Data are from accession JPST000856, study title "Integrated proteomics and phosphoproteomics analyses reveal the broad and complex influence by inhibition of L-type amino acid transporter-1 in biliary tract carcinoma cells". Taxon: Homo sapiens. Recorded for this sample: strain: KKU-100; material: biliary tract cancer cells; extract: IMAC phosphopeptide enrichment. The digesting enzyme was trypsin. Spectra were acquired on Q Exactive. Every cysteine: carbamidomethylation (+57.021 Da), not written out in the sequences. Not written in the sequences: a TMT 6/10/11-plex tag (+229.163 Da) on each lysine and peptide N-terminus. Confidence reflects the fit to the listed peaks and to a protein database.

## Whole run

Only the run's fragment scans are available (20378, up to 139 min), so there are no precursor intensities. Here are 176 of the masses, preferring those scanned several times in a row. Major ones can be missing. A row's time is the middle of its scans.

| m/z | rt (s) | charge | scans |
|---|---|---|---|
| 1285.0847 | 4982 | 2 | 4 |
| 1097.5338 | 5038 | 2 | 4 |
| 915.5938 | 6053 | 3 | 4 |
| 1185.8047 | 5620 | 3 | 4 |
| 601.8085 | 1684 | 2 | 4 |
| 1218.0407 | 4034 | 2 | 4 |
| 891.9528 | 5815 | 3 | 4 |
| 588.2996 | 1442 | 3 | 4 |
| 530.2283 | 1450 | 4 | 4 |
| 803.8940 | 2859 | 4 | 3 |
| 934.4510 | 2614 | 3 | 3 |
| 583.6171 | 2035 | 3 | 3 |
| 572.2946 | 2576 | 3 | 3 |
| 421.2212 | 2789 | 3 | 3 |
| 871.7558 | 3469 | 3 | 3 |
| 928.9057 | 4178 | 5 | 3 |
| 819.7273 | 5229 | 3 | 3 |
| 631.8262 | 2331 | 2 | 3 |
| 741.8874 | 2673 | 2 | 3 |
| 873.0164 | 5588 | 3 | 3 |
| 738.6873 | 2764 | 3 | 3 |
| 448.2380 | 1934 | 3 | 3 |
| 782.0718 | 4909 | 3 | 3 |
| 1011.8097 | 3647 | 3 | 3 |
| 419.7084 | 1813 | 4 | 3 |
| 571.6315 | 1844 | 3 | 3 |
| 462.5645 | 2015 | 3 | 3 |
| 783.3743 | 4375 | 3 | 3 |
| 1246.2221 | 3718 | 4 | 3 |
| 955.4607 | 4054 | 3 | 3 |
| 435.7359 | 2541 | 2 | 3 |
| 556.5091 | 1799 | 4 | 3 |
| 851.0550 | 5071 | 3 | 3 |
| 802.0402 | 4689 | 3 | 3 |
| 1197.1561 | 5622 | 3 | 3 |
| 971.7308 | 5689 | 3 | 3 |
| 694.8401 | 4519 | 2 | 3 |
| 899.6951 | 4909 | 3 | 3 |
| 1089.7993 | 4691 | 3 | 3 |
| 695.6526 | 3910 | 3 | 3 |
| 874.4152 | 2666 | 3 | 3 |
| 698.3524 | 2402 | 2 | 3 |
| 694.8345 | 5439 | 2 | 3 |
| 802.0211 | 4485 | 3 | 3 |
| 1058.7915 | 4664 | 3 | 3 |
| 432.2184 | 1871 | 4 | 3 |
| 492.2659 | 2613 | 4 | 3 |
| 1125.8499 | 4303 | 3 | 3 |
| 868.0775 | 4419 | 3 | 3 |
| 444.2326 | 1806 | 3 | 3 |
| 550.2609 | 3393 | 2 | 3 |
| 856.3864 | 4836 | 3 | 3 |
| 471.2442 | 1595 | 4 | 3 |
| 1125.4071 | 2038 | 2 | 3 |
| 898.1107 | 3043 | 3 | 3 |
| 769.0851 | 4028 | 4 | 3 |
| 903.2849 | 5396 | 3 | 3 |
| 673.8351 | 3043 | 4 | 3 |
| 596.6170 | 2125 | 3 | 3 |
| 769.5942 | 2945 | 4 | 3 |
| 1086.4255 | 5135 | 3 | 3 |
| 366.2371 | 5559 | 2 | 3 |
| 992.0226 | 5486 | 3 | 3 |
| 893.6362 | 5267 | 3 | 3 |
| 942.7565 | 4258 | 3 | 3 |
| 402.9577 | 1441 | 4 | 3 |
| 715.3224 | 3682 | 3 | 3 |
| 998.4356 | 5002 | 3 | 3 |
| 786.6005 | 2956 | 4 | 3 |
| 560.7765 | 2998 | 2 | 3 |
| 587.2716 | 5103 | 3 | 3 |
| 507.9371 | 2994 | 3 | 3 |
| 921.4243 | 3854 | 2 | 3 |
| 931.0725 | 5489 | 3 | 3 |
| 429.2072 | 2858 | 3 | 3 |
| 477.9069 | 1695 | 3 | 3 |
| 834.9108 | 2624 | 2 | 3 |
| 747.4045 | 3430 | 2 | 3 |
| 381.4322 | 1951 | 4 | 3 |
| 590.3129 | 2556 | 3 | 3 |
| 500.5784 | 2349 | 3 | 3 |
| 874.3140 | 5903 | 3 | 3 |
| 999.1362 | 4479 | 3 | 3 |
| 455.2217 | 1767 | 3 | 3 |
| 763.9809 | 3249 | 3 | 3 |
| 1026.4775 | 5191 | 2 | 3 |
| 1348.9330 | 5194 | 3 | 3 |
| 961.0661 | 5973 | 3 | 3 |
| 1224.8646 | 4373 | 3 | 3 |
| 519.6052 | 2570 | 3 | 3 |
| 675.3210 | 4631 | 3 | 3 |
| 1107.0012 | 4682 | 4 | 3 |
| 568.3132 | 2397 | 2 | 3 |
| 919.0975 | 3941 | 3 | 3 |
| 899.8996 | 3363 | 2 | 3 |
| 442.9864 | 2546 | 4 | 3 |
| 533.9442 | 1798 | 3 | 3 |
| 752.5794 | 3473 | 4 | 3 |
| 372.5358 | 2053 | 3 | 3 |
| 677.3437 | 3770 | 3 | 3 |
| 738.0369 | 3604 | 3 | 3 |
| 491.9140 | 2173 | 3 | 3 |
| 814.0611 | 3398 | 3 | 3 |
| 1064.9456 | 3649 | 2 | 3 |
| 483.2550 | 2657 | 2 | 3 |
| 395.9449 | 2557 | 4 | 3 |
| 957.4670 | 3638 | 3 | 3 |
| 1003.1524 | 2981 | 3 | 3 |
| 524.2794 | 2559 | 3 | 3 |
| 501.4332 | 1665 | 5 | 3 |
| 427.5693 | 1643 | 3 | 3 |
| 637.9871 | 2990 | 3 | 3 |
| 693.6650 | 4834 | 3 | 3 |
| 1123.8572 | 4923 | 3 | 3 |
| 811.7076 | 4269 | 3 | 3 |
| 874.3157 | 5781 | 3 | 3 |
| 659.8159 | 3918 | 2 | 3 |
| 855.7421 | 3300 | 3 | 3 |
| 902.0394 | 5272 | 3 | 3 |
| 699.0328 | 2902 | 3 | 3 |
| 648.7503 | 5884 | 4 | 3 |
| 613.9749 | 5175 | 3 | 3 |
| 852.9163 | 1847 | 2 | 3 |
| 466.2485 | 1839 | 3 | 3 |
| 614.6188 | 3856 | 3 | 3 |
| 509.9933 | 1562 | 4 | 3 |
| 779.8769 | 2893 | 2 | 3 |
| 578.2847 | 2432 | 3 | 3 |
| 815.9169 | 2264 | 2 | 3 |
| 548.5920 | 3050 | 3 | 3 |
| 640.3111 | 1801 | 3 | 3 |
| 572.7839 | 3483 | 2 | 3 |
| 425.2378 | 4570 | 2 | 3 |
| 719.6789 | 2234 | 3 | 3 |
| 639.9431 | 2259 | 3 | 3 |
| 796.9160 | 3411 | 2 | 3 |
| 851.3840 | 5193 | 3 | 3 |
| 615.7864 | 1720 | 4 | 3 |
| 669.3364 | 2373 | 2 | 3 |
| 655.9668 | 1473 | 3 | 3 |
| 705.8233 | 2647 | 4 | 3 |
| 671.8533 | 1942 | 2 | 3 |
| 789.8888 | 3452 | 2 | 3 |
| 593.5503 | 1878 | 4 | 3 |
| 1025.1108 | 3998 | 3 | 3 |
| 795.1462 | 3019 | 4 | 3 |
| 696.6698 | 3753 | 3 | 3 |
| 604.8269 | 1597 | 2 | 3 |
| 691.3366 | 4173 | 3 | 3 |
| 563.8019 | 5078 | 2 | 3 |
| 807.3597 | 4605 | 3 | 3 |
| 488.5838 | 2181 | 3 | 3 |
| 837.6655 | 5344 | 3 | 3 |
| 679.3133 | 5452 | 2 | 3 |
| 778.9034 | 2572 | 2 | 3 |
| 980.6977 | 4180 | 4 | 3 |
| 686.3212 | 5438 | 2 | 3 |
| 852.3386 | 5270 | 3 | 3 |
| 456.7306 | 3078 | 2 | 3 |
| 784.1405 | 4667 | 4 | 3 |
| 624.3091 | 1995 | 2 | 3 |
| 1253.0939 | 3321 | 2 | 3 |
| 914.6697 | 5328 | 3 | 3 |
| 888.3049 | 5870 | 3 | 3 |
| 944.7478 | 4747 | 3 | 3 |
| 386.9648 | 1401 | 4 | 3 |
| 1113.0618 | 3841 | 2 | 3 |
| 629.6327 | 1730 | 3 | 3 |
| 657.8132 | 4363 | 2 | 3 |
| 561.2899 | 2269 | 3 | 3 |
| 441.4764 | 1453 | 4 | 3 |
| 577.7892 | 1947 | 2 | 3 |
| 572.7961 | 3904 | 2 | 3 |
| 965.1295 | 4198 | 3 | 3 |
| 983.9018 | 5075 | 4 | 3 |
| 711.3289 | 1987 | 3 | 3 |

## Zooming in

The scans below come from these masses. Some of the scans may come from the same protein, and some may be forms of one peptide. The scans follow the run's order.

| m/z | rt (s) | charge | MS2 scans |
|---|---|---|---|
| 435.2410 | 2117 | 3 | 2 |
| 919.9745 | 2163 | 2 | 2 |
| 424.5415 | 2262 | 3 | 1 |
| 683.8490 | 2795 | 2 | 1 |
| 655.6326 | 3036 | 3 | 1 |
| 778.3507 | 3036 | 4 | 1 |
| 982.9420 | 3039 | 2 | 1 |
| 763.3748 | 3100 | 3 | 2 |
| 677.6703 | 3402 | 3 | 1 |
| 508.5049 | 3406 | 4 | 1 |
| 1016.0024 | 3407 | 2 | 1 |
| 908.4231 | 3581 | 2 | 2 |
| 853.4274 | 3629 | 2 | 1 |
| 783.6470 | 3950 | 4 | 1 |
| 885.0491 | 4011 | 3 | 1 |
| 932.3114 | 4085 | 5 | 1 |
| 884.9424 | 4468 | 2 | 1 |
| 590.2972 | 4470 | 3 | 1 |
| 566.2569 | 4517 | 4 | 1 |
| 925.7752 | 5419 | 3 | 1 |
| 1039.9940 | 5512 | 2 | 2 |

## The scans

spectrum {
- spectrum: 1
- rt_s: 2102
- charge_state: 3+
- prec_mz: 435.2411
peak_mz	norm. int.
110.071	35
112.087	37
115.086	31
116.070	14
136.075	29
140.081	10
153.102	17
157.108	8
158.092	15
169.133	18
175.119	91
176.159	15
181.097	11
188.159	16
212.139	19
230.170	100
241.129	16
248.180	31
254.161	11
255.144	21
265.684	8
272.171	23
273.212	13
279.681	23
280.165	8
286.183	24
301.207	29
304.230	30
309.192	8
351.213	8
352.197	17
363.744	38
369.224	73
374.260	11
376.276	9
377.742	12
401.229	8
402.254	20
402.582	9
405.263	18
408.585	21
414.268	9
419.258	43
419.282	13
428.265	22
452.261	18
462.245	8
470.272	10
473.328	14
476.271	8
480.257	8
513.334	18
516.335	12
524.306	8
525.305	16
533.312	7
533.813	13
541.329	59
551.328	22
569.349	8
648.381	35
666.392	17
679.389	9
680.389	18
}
Identified fragments: 112.09 -> immonium R-NH3; 157.11 -> y1-H2O+; 158.09 -> y1-NH3+; 175.12 -> y1+; 230.17 -> intact tag; 254.16 -> y2-H2O+; 255.14 -> y2-NH3+; 272.17 -> y2+; 273.21 -> a1+; 279.68 -> b3++; 301.21 -> b1+; 351.21 -> y3-H2O+; 352.20 -> y3-NH3+; 369.22 -> y3+; 374.26 -> a2+; 377.74 -> b5++; 402.25 -> b2+; 402.58 -> precursor-H3PO4+++; 419.26 -> b6-H3PO4++; 452.26 -> y4-H3PO4+; 541.33 -> b3-NH3+; 551.33 -> y5-H3PO4+; 648.38 -> y6-H3PO4+
Sequence: ATRPVT(+79.97)PPR 99%

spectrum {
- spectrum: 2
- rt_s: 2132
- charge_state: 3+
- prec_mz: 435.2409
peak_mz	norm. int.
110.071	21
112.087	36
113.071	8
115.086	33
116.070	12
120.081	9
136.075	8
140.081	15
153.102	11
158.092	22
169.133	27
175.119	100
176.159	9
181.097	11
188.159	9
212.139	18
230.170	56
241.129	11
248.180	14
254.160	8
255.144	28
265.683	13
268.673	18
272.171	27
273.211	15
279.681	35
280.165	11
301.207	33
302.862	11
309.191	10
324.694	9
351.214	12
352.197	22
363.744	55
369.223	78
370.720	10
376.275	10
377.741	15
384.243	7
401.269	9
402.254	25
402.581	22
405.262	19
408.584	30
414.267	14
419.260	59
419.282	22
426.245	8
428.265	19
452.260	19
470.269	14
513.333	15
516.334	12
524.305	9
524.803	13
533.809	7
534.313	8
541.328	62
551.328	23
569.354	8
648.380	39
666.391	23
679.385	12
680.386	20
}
The same precursor as scan 1. Shared peaks include that scan's b1+, b2+, b3++, b5++, y1+, y2+ and y3+.
Identified fragments: 112.09 -> immonium R-NH3; 158.09 -> y1-NH3+; 175.12 -> y1+; 230.17 -> intact tag; 254.16 -> y2-H2O+; 255.14 -> y2-NH3+; 272.17 -> y2+; 273.21 -> a1+; 279.68 -> b3++; 301.21 -> b1+; 324.69 -> y6-H3PO4++; 351.21 -> y3-H2O+; 352.20 -> y3-NH3+; 369.22 -> y3+; 377.74 -> b5++; 384.24 -> b2-H2O+; 402.25 -> b2+; 402.58 -> precursor-H3PO4+++; 419.26 -> b6-H3PO4++; 452.26 -> y4-H3PO4+; 541.33 -> b3-NH3+; 551.33 -> y5-H3PO4+; 648.38 -> y6-H3PO4+
Sequence: ATRPVT(+79.97)PPR 99%

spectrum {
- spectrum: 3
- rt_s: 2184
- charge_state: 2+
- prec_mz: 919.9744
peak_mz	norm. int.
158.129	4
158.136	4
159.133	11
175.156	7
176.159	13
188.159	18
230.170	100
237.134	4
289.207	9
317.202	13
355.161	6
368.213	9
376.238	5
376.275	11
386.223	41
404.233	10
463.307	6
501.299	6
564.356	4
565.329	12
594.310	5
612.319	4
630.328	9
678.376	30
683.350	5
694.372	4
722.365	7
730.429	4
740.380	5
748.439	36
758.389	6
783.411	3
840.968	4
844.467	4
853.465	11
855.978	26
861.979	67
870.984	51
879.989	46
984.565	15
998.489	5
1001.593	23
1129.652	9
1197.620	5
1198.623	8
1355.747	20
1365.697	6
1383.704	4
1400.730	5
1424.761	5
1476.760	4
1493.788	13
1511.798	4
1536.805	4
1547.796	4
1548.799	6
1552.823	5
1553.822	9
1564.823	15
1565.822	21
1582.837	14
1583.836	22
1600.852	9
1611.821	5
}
Identified fragments: 230.17 -> intact tag; 289.21 -> a1+; 317.20 -> b1+; 355.16 -> int. PEQ; 376.28 -> y1+; 386.22 -> b2-H3PO4+; 463.31 -> y2+; 501.30 -> y7++; 564.36 -> y3+; 565.33 -> y8++; 612.32 -> b4-H3PO4+; 678.38 -> y10++; 683.35 -> b11-H3PO4++; 730.43 -> y5-H2O+; 740.38 -> b5-H3PO4+; 748.44 -> y5+; 870.98 -> precursor-H3PO4++; 984.57 -> y7-NH3+; 1001.59 -> y7+; 1129.65 -> y8+; 1355.75 -> y10+; 1365.70 -> b11-H3PO4+; 1424.76 -> y11-H3PO4+
Sequence: SS(+79.97)PEQPRPSTSK 99%

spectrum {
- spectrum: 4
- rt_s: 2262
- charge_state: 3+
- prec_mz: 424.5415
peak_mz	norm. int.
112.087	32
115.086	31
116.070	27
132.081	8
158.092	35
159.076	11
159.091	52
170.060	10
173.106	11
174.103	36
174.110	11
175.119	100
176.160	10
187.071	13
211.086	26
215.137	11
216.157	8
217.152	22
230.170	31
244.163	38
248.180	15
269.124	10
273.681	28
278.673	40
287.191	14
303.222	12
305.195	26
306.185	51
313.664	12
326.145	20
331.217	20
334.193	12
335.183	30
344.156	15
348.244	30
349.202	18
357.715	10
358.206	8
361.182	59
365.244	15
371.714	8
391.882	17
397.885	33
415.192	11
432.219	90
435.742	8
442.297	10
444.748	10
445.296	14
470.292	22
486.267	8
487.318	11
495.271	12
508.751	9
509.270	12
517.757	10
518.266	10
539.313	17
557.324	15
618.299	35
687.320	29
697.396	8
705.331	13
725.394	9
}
Identified fragments: 112.09 -> immonium R-NH3; 158.09 -> y1-NH3+; 159.08 -> int. GE-CO; 159.09 -> immonium W; 175.12 -> y1+; 187.07 -> int. GE; 230.17 -> intact tag; 244.16 -> b2++; 278.67 -> b3-H3PO4++; 303.22 -> a1+; 331.22 -> b1+; 344.16 -> y3-NH3+; 361.18 -> y3+; 371.71 -> b4-H3PO4++; 391.88 -> precursor-H3PO4+++; 415.19 -> y4-NH3+; 432.22 -> y4+; 435.74 -> b6-H3PO4++; 470.29 -> b2-NH3+; 487.32 -> b2+; 618.30 -> y5+; 687.32 -> y6-H3PO4+
Sequence: TRS(+79.97)WAGER 99%

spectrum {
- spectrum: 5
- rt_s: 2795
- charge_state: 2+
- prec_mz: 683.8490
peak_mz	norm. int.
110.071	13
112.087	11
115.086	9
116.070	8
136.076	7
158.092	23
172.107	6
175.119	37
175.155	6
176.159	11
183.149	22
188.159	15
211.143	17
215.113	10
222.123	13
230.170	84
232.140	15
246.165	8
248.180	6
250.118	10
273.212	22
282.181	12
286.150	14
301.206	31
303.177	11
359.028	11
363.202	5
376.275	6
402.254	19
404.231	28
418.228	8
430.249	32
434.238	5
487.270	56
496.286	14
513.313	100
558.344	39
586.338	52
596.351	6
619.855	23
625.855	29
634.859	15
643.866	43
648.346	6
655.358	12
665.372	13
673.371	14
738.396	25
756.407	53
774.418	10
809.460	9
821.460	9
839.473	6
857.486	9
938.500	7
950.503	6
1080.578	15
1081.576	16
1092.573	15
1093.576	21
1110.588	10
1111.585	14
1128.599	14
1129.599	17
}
Identified fragments: 112.09 -> immonium R-NH3; 158.09 -> y1-NH3+; 175.12 -> y1+; 183.15 -> int. PL-CO; 211.14 -> int. PL; 215.11 -> y2-NH3+; 230.17 -> intact tag; 232.14 -> y2+; 273.21 -> a1+; 282.18 -> int. PLA; 286.15 -> y3-NH3+; 301.21 -> b1+; 303.18 -> y3+; 402.25 -> a2+; 430.25 -> b2+; 487.27 -> b3+; 496.29 -> y5-NH3+; 513.31 -> y5+; 558.34 -> a4+; 586.34 -> b4+; 596.35 -> y6-H3PO4+; 634.86 -> precursor-H3PO4++; 655.36 -> b5-H2O+; 673.37 -> b5+; 756.41 -> b6-H3PO4+; 839.47 -> y9-H3PO4+
Sequence: AEGVST(+79.97)PLAGR 99%

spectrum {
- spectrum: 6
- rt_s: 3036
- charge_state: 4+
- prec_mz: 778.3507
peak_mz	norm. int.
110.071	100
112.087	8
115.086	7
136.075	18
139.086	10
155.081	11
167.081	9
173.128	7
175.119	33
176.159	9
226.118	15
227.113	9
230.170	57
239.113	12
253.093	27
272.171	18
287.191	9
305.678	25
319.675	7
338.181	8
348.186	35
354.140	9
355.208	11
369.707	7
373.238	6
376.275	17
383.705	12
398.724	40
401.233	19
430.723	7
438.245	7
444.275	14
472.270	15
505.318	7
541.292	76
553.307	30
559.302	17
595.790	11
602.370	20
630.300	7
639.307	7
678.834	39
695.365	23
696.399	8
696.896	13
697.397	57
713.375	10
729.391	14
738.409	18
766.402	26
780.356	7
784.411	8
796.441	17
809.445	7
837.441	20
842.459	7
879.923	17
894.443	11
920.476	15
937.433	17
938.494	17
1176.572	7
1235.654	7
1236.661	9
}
Identified fragments: 110.07 -> immonium H; 112.09 -> immonium R-NH3; 136.08 -> immonium Y; 175.12 -> y1+; 226.12 -> int. PGA; 230.17 -> intact tag; 287.19 -> b1+; 354.14 -> int. THD; 355.21 -> y3-CH4SO+; 373.24 -> a2+; 398.72 -> y7-CH4SO++; 401.23 -> b2+; 430.72 -> y7++; 444.28 -> a3+; 472.27 -> b3+; 541.29 -> b4-H3PO4+; 553.31 -> y5-CH4SO+; 595.79 -> b11-H3PO4++; 639.31 -> b12-H3PO4++; 695.37 -> b6-H3PO4+; 766.40 -> b7-H3PO4+; 796.44 -> y7-CH4SO+; 837.44 -> b8-H3PO4+; 938.49 -> b9-H3PO4+
Sequence: GNAS(+79.97)PGAATHDSLSDYGPQDSRPTPM(+15.99)R 85%; or GNASPGAAT(+79.97)HDSLSDYGPQDSRPTPM(+15.99)R 5%

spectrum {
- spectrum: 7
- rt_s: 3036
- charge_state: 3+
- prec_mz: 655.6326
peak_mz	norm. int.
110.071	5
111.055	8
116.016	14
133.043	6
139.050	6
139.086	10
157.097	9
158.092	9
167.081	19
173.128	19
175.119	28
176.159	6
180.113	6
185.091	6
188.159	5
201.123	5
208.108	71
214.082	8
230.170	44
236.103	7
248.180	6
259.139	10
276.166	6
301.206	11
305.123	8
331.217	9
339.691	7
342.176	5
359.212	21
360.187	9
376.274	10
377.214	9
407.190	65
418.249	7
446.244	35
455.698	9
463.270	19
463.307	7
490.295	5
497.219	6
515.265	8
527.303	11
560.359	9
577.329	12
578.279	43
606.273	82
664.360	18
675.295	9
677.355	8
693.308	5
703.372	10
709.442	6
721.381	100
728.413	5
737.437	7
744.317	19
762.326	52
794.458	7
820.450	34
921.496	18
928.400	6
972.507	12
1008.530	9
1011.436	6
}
Identified fragments: 133.04 -> immonium C(cam); 157.10 -> int. VG; 158.09 -> y1-NH3+; 167.08 -> int. PS-H2O; 173.13 -> int. TV-CO; 175.12 -> y1+; 185.09 -> int. PS; 201.12 -> int. TV; 230.17 -> intact tag; 259.14 -> y2-NH3+; 276.17 -> y2+; 331.22 -> a1+; 359.21 -> b1+; 360.19 -> y3-NH3+; 377.21 -> y3+; 418.25 -> a2+; 446.24 -> b2+; 490.30 -> y4+; 577.33 -> y5+; 578.28 -> a3+; 606.27 -> b3+; 664.36 -> y6+; 675.30 -> b4-H2O+; 693.31 -> b4+; 703.37 -> y7-H2O+; 721.38 -> y7+; 762.33 -> b5-H3PO4+; 820.45 -> y8+; 921.50 -> y9+; 1008.53 -> y10+
Sequence: ESCSS(+79.97)PSTVGSSLTTR 95%

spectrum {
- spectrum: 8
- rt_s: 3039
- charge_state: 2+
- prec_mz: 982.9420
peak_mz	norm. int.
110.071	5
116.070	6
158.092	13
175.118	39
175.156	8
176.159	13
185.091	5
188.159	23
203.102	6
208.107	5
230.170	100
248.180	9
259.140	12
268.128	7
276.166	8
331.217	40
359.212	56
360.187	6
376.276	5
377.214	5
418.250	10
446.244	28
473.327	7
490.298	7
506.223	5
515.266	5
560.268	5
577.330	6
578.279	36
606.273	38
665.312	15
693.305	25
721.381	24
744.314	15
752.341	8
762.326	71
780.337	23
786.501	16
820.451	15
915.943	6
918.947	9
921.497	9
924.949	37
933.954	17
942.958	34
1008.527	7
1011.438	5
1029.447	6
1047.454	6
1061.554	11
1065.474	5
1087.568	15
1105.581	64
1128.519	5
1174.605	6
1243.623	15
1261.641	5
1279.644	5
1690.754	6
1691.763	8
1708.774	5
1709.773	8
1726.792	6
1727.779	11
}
Same neutral mass as scan 7, at another charge and at about the same time. Shared peaks include scan 7's y2+, y3+, y4+, y5+, y7+, y8+, y9+ and y10+.
Identified fragments: 158.09 -> y1-NH3+; 175.12 -> y1+; 185.09 -> int. PS; 203.10 -> int. TT; 230.17 -> intact tag; 259.14 -> y2-NH3+; 276.17 -> y2+; 331.22 -> a1+; 359.21 -> b1+; 360.19 -> y3-NH3+; 377.21 -> y3+; 418.25 -> a2+; 446.24 -> b2+; 490.30 -> y4+; 577.33 -> y5+; 578.28 -> a3+; 606.27 -> b3+; 665.31 -> a4+; 693.31 -> b4+; 721.38 -> y7+; 762.33 -> b5-H3PO4+; 820.45 -> y8+; 921.50 -> y9+; 933.95 -> precursor-H3PO4++; 1008.53 -> y10+; 1047.45 -> b8-H3PO4+; 1087.57 -> y11-H2O+; 1105.58 -> y11+; 1174.61 -> y12-H3PO4+; 1261.64 -> y13-H3PO4+
Sequence: ESCSS(+79.97)PSTVGSSLTTR 95%

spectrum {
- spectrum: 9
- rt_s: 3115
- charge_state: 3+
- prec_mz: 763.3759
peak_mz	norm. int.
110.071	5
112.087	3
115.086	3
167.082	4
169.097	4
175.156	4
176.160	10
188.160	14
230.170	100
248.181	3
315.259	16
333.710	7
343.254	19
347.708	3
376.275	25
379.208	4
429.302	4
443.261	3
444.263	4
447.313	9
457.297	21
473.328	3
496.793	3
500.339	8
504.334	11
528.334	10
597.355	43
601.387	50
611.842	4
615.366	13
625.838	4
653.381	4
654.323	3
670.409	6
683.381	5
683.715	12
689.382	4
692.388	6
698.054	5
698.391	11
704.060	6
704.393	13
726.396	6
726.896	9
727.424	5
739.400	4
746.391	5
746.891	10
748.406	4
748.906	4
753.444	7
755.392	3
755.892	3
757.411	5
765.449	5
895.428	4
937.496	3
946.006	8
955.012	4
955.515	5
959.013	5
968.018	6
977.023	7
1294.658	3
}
Identified fragments: 112.09 -> immonium R-NH3; 230.17 -> intact tag; 315.26 -> a1+; 343.25 -> b1+; 376.28 -> y1+; 429.30 -> a2+; 447.31 -> y2+; 457.30 -> b2+; 496.79 -> b8-H3PO4++; 500.34 -> a3+; 504.33 -> y3+; 528.33 -> b3+; 597.36 -> b4-H3PO4+; 601.39 -> y4+; 625.84 -> b10-H3PO4++; 654.32 -> int. PAAREE; 670.41 -> y5-H3PO4+; 748.41 -> y13-H3PO4++; 748.91 -> y13-H3PO4++ M+1; 765.45 -> b6-H3PO4+
Sequence: LNAS(+79.97)PAAREEATS(+79.97)PGAK 95%

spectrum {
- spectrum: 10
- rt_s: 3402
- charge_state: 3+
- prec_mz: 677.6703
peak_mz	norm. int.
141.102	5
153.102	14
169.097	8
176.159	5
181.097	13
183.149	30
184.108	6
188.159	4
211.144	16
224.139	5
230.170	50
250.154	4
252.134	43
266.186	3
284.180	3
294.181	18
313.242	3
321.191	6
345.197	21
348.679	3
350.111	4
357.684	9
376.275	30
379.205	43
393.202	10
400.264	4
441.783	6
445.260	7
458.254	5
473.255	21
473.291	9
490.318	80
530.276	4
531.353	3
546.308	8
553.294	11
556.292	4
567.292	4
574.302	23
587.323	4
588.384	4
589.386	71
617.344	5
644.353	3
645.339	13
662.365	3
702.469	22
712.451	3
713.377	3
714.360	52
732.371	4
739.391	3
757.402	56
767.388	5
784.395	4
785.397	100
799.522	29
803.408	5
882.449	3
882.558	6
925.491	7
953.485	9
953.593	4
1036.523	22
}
Identified fragments: 141.10 -> int. AP-CO; 169.10 -> int. AP; 183.15 -> int. PL-CO; 211.14 -> int. PL; 230.17 -> intact tag; 345.20 -> b1+; 350.11 -> int. PAT(+79.97); 376.28 -> y1+; 400.26 -> y5++; 441.78 -> y6-H3PO4++; 445.26 -> a2+; 473.26 -> b2+; 473.29 -> y2-NH3+; 490.32 -> y2+; 546.31 -> a3+; 556.29 -> b3-H2O+; 574.30 -> b3+; 589.39 -> y3+; 617.34 -> a4+; 645.34 -> b4+; 702.47 -> y4+; 714.36 -> b5-H3PO4+; 785.40 -> b6-H3PO4+; 799.52 -> y5+; 882.45 -> b7-H3PO4+; 882.56 -> y6-H3PO4+; 953.49 -> b8-H3PO4+; 953.59 -> y7-H3PO4+
Sequence: DQTAS(+79.97)APAT(+79.97)PLVNK 99%

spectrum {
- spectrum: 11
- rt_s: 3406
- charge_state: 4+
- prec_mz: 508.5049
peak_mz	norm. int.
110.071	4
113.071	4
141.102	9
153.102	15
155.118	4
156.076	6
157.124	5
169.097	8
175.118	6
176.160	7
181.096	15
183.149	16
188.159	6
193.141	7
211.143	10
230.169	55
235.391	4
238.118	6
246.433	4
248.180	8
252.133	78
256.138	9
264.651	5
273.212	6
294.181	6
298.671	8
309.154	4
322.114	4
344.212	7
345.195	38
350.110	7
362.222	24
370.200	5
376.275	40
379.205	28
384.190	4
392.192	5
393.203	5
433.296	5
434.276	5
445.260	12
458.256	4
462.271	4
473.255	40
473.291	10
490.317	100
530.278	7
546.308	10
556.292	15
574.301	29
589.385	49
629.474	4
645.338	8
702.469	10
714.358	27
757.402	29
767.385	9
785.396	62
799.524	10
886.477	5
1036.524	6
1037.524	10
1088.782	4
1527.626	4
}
The same neutral mass as scan 10, at another charge and at about the same time. The peaks in common include that scan's b2+, b3+, b4+, y1+, y2+, y3+, y4+ and y5+.
Identified fragments: 141.10 -> int. AP-CO; 169.10 -> int. AP; 183.15 -> int. PL-CO; 211.14 -> int. PL; 230.17 -> intact tag; 345.20 -> b1+; 350.11 -> int. PAT(+79.97); 376.28 -> y1+; 445.26 -> a2+; 473.26 -> b2+; 473.29 -> y2-NH3+; 490.32 -> y2+; 546.31 -> a3+; 556.29 -> b3-H2O+; 574.30 -> b3+; 589.39 -> y3+; 645.34 -> b4+; 702.47 -> y4+; 714.36 -> b5-H3PO4+; 785.40 -> b6-H3PO4+; 799.52 -> y5+
Sequence: DQTAS(+79.97)APAT(+79.97)PLVNK 99%

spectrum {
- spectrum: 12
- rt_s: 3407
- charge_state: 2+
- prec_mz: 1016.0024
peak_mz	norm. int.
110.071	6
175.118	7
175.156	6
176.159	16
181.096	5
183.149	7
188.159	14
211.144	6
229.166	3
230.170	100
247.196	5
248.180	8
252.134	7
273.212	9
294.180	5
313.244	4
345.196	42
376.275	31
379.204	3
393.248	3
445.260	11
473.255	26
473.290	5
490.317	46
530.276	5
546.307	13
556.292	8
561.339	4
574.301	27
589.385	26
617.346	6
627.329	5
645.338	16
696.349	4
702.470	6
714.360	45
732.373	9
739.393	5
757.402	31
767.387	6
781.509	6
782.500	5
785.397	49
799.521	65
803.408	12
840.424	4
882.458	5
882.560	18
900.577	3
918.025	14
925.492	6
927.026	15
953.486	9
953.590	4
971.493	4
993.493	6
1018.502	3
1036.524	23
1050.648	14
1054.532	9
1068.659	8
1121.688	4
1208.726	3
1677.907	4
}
Same neutral mass as scan 11, in a different charge state and at about the same time. The peaks in common include scan 11's b2+, b3+, b4+, y1+, y2+, y3+, y4+ and y5+.
Identified fragments: 183.15 -> int. PL-CO; 211.14 -> int. PL; 230.17 -> intact tag; 345.20 -> b1+; 376.28 -> y1+; 445.26 -> a2+; 473.26 -> b2+; 473.29 -> y2-NH3+; 490.32 -> y2+; 546.31 -> a3+; 556.29 -> b3-H2O+; 574.30 -> b3+; 589.39 -> y3+; 617.35 -> a4+; 627.33 -> b4-H2O+; 645.34 -> b4+; 702.47 -> y4+; 714.36 -> b5-H3PO4+; 782.50 -> y5-NH3+; 785.40 -> b6-H3PO4+; 799.52 -> y5+; 882.46 -> b7-H3PO4+; 882.56 -> y6-H3PO4+; 953.49 -> b8-H3PO4+; 953.59 -> y7-H3PO4+; 1050.65 -> y8-H3PO4+; 1121.69 -> y9-H3PO4+
Sequence: DQTAS(+79.97)APAT(+79.97)PLVNK 99%

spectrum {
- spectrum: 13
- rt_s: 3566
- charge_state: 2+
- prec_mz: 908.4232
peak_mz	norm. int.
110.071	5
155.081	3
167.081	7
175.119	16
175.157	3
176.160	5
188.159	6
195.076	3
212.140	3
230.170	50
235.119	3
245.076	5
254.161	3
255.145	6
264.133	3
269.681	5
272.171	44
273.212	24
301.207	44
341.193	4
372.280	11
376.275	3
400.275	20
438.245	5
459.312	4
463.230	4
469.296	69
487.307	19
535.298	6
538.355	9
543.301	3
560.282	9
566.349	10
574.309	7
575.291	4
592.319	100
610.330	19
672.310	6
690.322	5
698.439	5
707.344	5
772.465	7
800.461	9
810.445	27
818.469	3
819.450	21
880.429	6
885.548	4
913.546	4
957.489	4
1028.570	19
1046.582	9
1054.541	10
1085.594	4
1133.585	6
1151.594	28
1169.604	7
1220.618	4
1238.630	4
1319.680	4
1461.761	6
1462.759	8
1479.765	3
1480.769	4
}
Identified fragments: 110.07 -> immonium H; 155.08 -> int. GP; 175.12 -> y1+; 230.17 -> intact tag; 235.12 -> int. PH; 254.16 -> y2-H2O+; 255.15 -> y2-NH3+; 272.17 -> y2+; 273.21 -> a1+; 301.21 -> b1+; 341.19 -> y3-H3PO4+; 372.28 -> a2+; 400.28 -> b2+; 438.25 -> y4-H3PO4+; 463.23 -> int. PHLD; 469.30 -> b3-H3PO4+; 535.30 -> y5-H3PO4+; 543.30 -> b9-H3PO4++; 560.28 -> int. PPHLD; 566.35 -> b4-H3PO4+; 592.32 -> y6-H3PO4+; 707.34 -> y7-H3PO4+; 800.46 -> b6-H3PO4+; 880.43 -> b6-H2O+; 913.55 -> b7-H3PO4+; 957.49 -> y9-H3PO4+; 1028.57 -> b8-H3PO4+; 1054.54 -> y10-H3PO4+; 1085.59 -> b9-H3PO4+; 1151.59 -> y11-H3PO4+
Sequence: AVS(+79.97)PPHLDGPPS(+79.97)PR 99%

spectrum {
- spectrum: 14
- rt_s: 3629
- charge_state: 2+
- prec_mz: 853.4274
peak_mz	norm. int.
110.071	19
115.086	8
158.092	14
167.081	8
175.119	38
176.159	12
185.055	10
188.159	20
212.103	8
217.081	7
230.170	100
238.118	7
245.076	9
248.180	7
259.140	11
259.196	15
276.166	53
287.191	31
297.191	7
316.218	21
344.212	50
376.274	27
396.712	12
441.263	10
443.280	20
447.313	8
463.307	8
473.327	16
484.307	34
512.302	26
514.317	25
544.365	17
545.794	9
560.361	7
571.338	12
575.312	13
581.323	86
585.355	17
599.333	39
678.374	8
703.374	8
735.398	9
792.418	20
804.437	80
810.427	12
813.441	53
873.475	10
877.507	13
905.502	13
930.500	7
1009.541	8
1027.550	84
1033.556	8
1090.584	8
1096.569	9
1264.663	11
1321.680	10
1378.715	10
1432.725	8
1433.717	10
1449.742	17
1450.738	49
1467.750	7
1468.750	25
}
Identified fragments: 158.09 -> y1-NH3+; 175.12 -> y1+; 212.10 -> int. PGG; 230.17 -> intact tag; 259.14 -> y2-NH3+; 259.20 -> a1+; 276.17 -> y2+; 287.19 -> b1+; 316.22 -> a2+; 344.21 -> b2+; 441.26 -> b3+; 484.31 -> a4+; 512.30 -> b4+; 575.31 -> y5+; 581.32 -> b5-H3PO4+; 678.37 -> b6-H3PO4+; 703.37 -> y6+; 735.40 -> b7-H3PO4+; 792.42 -> b8-H3PO4+; 804.44 -> precursor-H3PO4++; 873.48 -> y8+; 905.50 -> b9-H3PO4+; 930.50 -> y9+; 1009.54 -> y10-H2O+; 1027.55 -> y10+; 1033.56 -> b10-H3PO4+; 1090.58 -> b11-H3PO4+; 1096.57 -> y11-H3PO4+; 1264.66 -> y13-H3PO4+; 1321.68 -> y14-H3PO4+
Sequence: GGPAS(+79.97)PGGLQGLETR 99%

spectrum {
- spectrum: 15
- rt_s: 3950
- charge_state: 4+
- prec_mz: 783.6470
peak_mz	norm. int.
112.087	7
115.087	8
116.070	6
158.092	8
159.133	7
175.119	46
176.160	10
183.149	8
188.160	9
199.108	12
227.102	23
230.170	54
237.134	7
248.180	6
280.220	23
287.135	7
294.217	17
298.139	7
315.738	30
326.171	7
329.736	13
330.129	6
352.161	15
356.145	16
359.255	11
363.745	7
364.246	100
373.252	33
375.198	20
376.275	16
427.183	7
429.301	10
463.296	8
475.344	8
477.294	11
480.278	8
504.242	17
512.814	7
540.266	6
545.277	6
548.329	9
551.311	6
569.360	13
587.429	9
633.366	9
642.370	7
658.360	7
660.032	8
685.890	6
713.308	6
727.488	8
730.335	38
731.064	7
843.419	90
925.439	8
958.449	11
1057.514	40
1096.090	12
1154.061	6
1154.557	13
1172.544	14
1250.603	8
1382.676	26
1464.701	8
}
Identified fragments: 112.09 -> immonium R-NH3; 158.09 -> y1-NH3+; 175.12 -> y1+; 199.11 -> int. TP; 227.10 -> int. PE; 230.17 -> intact tag; 287.14 -> y2-NH3+; 294.22 -> b1++; 298.14 -> int. PEA; 326.17 -> int. DPI; 329.74 -> b2++; 330.13 -> int. DVD; 356.15 -> int. PEE; 364.25 -> b3-H3PO4++; 375.20 -> y3+; 427.18 -> int. PEEA; 477.29 -> b5-H3PO4++; 504.24 -> y4+; 512.81 -> b6-H3PO4++; 540.27 -> int. PIDVD; 548.33 -> b7-H3PO4++; 587.43 -> b1+; 642.37 -> b9-H3PO4++; 713.31 -> y6-NH3+; 727.49 -> b3-H3PO4+; 730.34 -> y6+; 843.42 -> y7+; 958.45 -> y8+; 1057.51 -> y9+; 1096.09 -> b17-H3PO4++; 1154.06 -> y21++; 1154.56 -> y21++ M+1; 1172.54 -> y10+; 1382.68 -> y12+
Sequence: KAS(+79.97)PEAASTPRDPIDVDLPEEAER 99%

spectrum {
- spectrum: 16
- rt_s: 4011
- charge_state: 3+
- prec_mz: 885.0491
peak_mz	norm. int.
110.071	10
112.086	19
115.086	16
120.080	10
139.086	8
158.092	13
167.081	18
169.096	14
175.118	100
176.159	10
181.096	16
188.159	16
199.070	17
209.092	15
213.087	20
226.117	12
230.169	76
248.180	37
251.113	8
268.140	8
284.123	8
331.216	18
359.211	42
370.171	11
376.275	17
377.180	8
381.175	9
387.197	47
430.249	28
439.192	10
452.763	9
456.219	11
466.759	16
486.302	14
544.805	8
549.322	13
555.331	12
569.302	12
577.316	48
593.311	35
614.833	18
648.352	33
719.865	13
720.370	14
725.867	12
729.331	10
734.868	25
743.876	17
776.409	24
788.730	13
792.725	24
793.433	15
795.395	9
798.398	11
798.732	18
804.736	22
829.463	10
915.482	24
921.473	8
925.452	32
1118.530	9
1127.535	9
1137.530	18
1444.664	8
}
Identified fragments: 112.09 -> immonium R-NH3; 120.08 -> immonium F; 158.09 -> y1-NH3+; 169.10 -> int. AP; 175.12 -> y1+; 213.09 -> int. PD; 230.17 -> intact tag; 284.12 -> int. APD; 331.22 -> a1+; 359.21 -> b1+; 370.17 -> y3-NH3+; 387.20 -> y3+; 430.25 -> b2+; 456.22 -> y4-H3PO4+; 466.76 -> b6++; 549.32 -> a3+; 569.30 -> y5-H3PO4+; 577.32 -> b3+; 593.31 -> b9-H3PO4++; 648.35 -> b4+; 729.33 -> y6-H3PO4+; 734.87 -> b12-H3PO4++; 776.41 -> b5+; 915.48 -> b6-NH3+
Sequence: EAFAQRPSS(+79.97)APDLM(+15.99)CLS(+79.97)PDR 70%; or EAFAQRPS(+79.97)SAPDLM(+15.99)CLS(+79.97)PDR 30%

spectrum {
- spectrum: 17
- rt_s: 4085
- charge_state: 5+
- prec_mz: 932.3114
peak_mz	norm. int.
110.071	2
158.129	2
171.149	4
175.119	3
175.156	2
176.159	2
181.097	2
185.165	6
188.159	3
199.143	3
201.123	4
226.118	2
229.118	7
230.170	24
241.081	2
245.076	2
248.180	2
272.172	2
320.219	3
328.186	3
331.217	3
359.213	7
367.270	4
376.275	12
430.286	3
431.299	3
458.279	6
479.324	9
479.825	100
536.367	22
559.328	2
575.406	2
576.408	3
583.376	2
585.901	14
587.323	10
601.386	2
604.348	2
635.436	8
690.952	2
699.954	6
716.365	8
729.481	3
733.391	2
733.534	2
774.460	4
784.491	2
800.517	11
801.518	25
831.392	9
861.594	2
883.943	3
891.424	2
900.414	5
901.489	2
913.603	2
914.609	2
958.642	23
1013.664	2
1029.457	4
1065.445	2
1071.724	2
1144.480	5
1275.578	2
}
Identified fragments: 110.07 -> immonium H; 230.17 -> intact tag; 320.22 -> y4+++; 367.27 -> y2++; 376.28 -> y1+; 431.30 -> y3++; 479.83 -> y4++; 559.33 -> b3+; 583.38 -> int. PQK; 733.53 -> y2+; 861.59 -> y3+; 958.64 -> y4+
Sequence: LTDPGLSSLSALSTQVANLPNTVQHMLLSDALT(+79.97)PQKK via the M+1 peak 30%; or LTDPGLSSLSALSTQVANLPNTVQHMLLS(+79.97)DALTPQKK via the M+1 peak 5%; or LTDPGLS(+79.97)SLSALSTQVANLPNTVQHMLLSDALTPQKK via the M+1 peak 5%

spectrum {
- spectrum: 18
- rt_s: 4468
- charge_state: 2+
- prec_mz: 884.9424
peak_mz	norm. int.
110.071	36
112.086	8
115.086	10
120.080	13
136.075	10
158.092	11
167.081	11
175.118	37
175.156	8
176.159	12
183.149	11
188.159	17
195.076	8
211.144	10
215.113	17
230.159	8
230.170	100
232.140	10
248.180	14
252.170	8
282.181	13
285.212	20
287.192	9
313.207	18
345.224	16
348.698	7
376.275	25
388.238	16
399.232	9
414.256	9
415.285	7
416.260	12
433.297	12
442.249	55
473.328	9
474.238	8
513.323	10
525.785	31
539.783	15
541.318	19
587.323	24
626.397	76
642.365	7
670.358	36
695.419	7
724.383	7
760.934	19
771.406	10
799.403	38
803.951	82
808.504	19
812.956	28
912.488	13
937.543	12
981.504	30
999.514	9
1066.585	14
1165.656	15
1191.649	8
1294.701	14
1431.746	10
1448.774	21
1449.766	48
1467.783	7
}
Identified fragments: 112.09 -> immonium R-NH3; 158.09 -> y1-NH3+; 175.12 -> y1+; 215.11 -> y2-NH3+; 230.17 -> intact tag; 232.14 -> y2+; 282.18 -> int. PLA; 345.22 -> y3+; 399.23 -> y4-NH3+; 416.26 -> y4+; 442.25 -> b2-CH4SO+; 541.32 -> b3-CH4SO+; 626.40 -> y6+; 670.36 -> b4-CH4SO+; 695.42 -> y7-H3PO4+; 799.40 -> b5-CH4SO+; 808.50 -> y8-H3PO4+; 912.49 -> b6-CH4SO+; 937.54 -> y9-H3PO4+; 1066.59 -> y10-H3PO4+; 1165.66 -> y11-H3PO4+; 1294.70 -> y12-H3PO4+
Sequence: M(+15.99)EVEELS(+79.97)PLALGR 99%

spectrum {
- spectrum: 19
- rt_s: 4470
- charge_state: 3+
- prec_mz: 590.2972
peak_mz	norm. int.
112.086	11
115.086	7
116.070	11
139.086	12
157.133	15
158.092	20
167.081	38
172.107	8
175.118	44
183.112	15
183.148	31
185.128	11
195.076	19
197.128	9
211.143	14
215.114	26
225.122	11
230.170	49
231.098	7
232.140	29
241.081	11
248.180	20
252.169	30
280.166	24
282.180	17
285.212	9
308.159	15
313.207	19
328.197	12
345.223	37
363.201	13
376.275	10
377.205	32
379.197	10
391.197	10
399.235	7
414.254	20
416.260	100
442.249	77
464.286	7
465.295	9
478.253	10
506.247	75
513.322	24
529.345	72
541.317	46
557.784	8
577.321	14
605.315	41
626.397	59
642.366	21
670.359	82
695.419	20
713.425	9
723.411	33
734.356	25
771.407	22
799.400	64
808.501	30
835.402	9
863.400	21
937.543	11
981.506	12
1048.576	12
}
The same neutral mass as scan 18, in a different charge state and at about the same time. Recurring here: that scan's y1+, y2+, y3+, y4+ and y6+.
Identified fragments: 112.09 -> immonium R-NH3; 157.13 -> int. LA-CO; 158.09 -> y1-NH3+; 175.12 -> y1+; 183.15 -> int. PL-CO; 185.13 -> int. LA; 211.14 -> int. PL; 215.11 -> y2-NH3+; 230.17 -> intact tag; 232.14 -> y2+; 282.18 -> int. PLA; 328.20 -> y3-NH3+; 345.22 -> y3+; 377.21 -> b1+; 399.24 -> y4-NH3+; 416.26 -> y4+; 442.25 -> b2-CH4SO+; 478.25 -> a2+; 506.25 -> b2+; 529.35 -> y5+; 541.32 -> b3-CH4SO+; 577.32 -> a3+; 605.32 -> b3+; 626.40 -> y6+; 670.36 -> b4-CH4SO+; 695.42 -> y7-H3PO4+; 734.36 -> b4+; 799.40 -> b5-CH4SO+; 808.50 -> y8-H3PO4+; 835.40 -> a5+; 863.40 -> b5+; 937.54 -> y9-H3PO4+
Sequence: M(+15.99)EVEELS(+79.97)PLALGR 99%

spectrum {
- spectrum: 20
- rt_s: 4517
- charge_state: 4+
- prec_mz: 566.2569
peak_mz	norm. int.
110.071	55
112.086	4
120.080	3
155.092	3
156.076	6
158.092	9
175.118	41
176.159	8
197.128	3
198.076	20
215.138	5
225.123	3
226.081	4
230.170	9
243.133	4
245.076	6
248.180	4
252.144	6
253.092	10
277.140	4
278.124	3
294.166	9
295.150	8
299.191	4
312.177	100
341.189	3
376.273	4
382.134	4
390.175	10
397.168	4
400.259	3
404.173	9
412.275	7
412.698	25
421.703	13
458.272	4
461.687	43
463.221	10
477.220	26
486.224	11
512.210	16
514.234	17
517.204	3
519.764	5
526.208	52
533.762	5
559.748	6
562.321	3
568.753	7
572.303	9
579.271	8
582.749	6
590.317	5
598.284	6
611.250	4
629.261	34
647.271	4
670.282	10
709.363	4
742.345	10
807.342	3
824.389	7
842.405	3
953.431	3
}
Identified fragments: 110.07 -> immonium H; 112.09 -> immonium R-NH3; 158.09 -> y1-NH3+; 175.12 -> y1+; 215.14 -> int. EI-CO; 225.12 -> int. EI-H2O; 230.17 -> intact tag; 243.13 -> int. EI; 245.08 -> int. DE; 253.09 -> int. HD; 294.17 -> y2-H2O+; 295.15 -> y2-NH3+; 312.18 -> y2+; 382.13 -> int. HDE; 397.17 -> b1+; 404.17 -> b4++; 412.28 -> b2-H3PO4+; 412.70 -> b5-H3PO4++; 461.69 -> b5++; 477.22 -> b6-H3PO4++; 514.23 -> y4+; 517.20 -> b6-H2O++; 526.21 -> b6++; 533.76 -> b7-H3PO4++; 572.30 -> b3-H3PO4+; 582.75 -> b7++; 598.28 -> b8-H3PO4++; 611.25 -> y5-H2O+; 629.26 -> y5+; 647.27 -> b8++; 670.28 -> b3+; 709.36 -> b4-H3PO4+; 742.35 -> y6+; 807.34 -> b4+; 824.39 -> b5-H3PO4+; 953.43 -> b6-H3PO4+
Sequence: S(+79.97)LCHDEIENLLDSDHR 99%

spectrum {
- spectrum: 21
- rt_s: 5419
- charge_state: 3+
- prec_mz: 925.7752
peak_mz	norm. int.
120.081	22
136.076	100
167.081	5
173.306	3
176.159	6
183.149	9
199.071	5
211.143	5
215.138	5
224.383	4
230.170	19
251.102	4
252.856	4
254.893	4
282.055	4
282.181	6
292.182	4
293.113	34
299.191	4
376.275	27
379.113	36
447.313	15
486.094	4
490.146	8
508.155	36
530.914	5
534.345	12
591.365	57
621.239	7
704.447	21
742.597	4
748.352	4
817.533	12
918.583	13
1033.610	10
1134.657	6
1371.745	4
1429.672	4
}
Identified fragments: -
Sequence: none found

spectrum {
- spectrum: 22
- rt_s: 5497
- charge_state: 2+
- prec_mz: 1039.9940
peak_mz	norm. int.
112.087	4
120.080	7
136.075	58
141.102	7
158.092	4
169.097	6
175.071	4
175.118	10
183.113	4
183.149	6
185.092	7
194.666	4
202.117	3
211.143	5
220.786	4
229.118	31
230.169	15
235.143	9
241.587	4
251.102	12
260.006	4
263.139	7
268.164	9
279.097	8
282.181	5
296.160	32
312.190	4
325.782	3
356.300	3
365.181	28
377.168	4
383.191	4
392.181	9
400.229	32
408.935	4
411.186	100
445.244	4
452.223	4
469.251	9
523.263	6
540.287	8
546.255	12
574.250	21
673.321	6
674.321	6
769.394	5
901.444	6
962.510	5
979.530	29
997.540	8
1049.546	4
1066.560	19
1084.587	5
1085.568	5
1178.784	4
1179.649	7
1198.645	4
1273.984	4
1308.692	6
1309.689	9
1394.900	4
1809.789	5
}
Identified fragments: -
Sequence: none found

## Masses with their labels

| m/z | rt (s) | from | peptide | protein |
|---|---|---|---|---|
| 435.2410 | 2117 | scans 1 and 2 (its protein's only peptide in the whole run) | ATRPVT(+79.97)PPR | PPP1CC (rests on one peptide) |
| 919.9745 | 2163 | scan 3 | SS(+79.97)PEQPRPSTSK | PML |
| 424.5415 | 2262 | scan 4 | TRS(+79.97)WAGER | CDC25B |
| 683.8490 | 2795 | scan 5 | AEGVST(+79.97)PLAGR | PML |
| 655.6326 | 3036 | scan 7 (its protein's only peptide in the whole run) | ESCSS(+79.97)PSTVGSSLTTR | EMSY (rests on one peptide) |
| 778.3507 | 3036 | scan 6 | GNAS(+79.97)PGAATHDSLSDYGPQDSRPTPM(+15.99)R (site uncertain) | TCF20 |
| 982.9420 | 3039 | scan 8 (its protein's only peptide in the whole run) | ESCSS(+79.97)PSTVGSSLTTR | EMSY (rests on one peptide) |
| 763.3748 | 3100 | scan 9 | LNAS(+79.97)PAAREEATS(+79.97)PGAK | TCF20 |
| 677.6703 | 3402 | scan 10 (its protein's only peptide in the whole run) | DQTAS(+79.97)APAT(+79.97)PLVNK | COBLL1 (rests on one peptide) |
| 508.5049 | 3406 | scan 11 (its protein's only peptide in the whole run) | DQTAS(+79.97)APAT(+79.97)PLVNK | COBLL1 (rests on one peptide) |
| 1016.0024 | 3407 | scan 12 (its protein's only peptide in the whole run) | DQTAS(+79.97)APAT(+79.97)PLVNK | COBLL1 (rests on one peptide) |
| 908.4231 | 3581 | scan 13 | AVS(+79.97)PPHLDGPPS(+79.97)PR | PML |
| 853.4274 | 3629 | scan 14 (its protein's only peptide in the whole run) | GGPAS(+79.97)PGGLQGLETR | HJURP (rests on one peptide) |
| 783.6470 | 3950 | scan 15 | KAS(+79.97)PEAASTPRDPIDVDLPEEAER | PML |
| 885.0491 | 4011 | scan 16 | EAFAQRPSS(+79.97)APDLM(+15.99)CLS(+79.97)PDR (site uncertain) | CDC25B |
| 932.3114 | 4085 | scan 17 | LTDPGLSSLSALSTQVANLPNTVQHMLLSDALT(+79.97)PQKK via the M+1 peak (only a guess) | TCF20, if the peptide is right |
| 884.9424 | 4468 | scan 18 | M(+15.99)EVEELS(+79.97)PLALGR | CDC25B |
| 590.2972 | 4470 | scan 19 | M(+15.99)EVEELS(+79.97)PLALGR | CDC25B |
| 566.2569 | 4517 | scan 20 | S(+79.97)LCHDEIENLLDSDHR | CDC25B |
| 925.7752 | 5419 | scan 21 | unknown | - |
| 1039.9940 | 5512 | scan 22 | unknown | - |

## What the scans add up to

- Scans 3, 5, 13 and 15: 4 peptides of Protein PML (PML, P29590). These scans cover residues 401-424, 504-529 and 862-872 of its 882 residues.
- Scans 4, 16, 18, 19 and 20: 4 peptides of M-phase inducer phosphatase 2 (CDC25B, P30305). These scans cover residues 222-241, 243-255, 375-390 and 561-568 of its 580 residues.
- Scans 6 and 9: 2 peptides of Transcription factor 20 (TCF20, Q9UGU0). These scans cover residues 571-587 and 963-989 of its 1960 residues. Scan 17 may belong here too.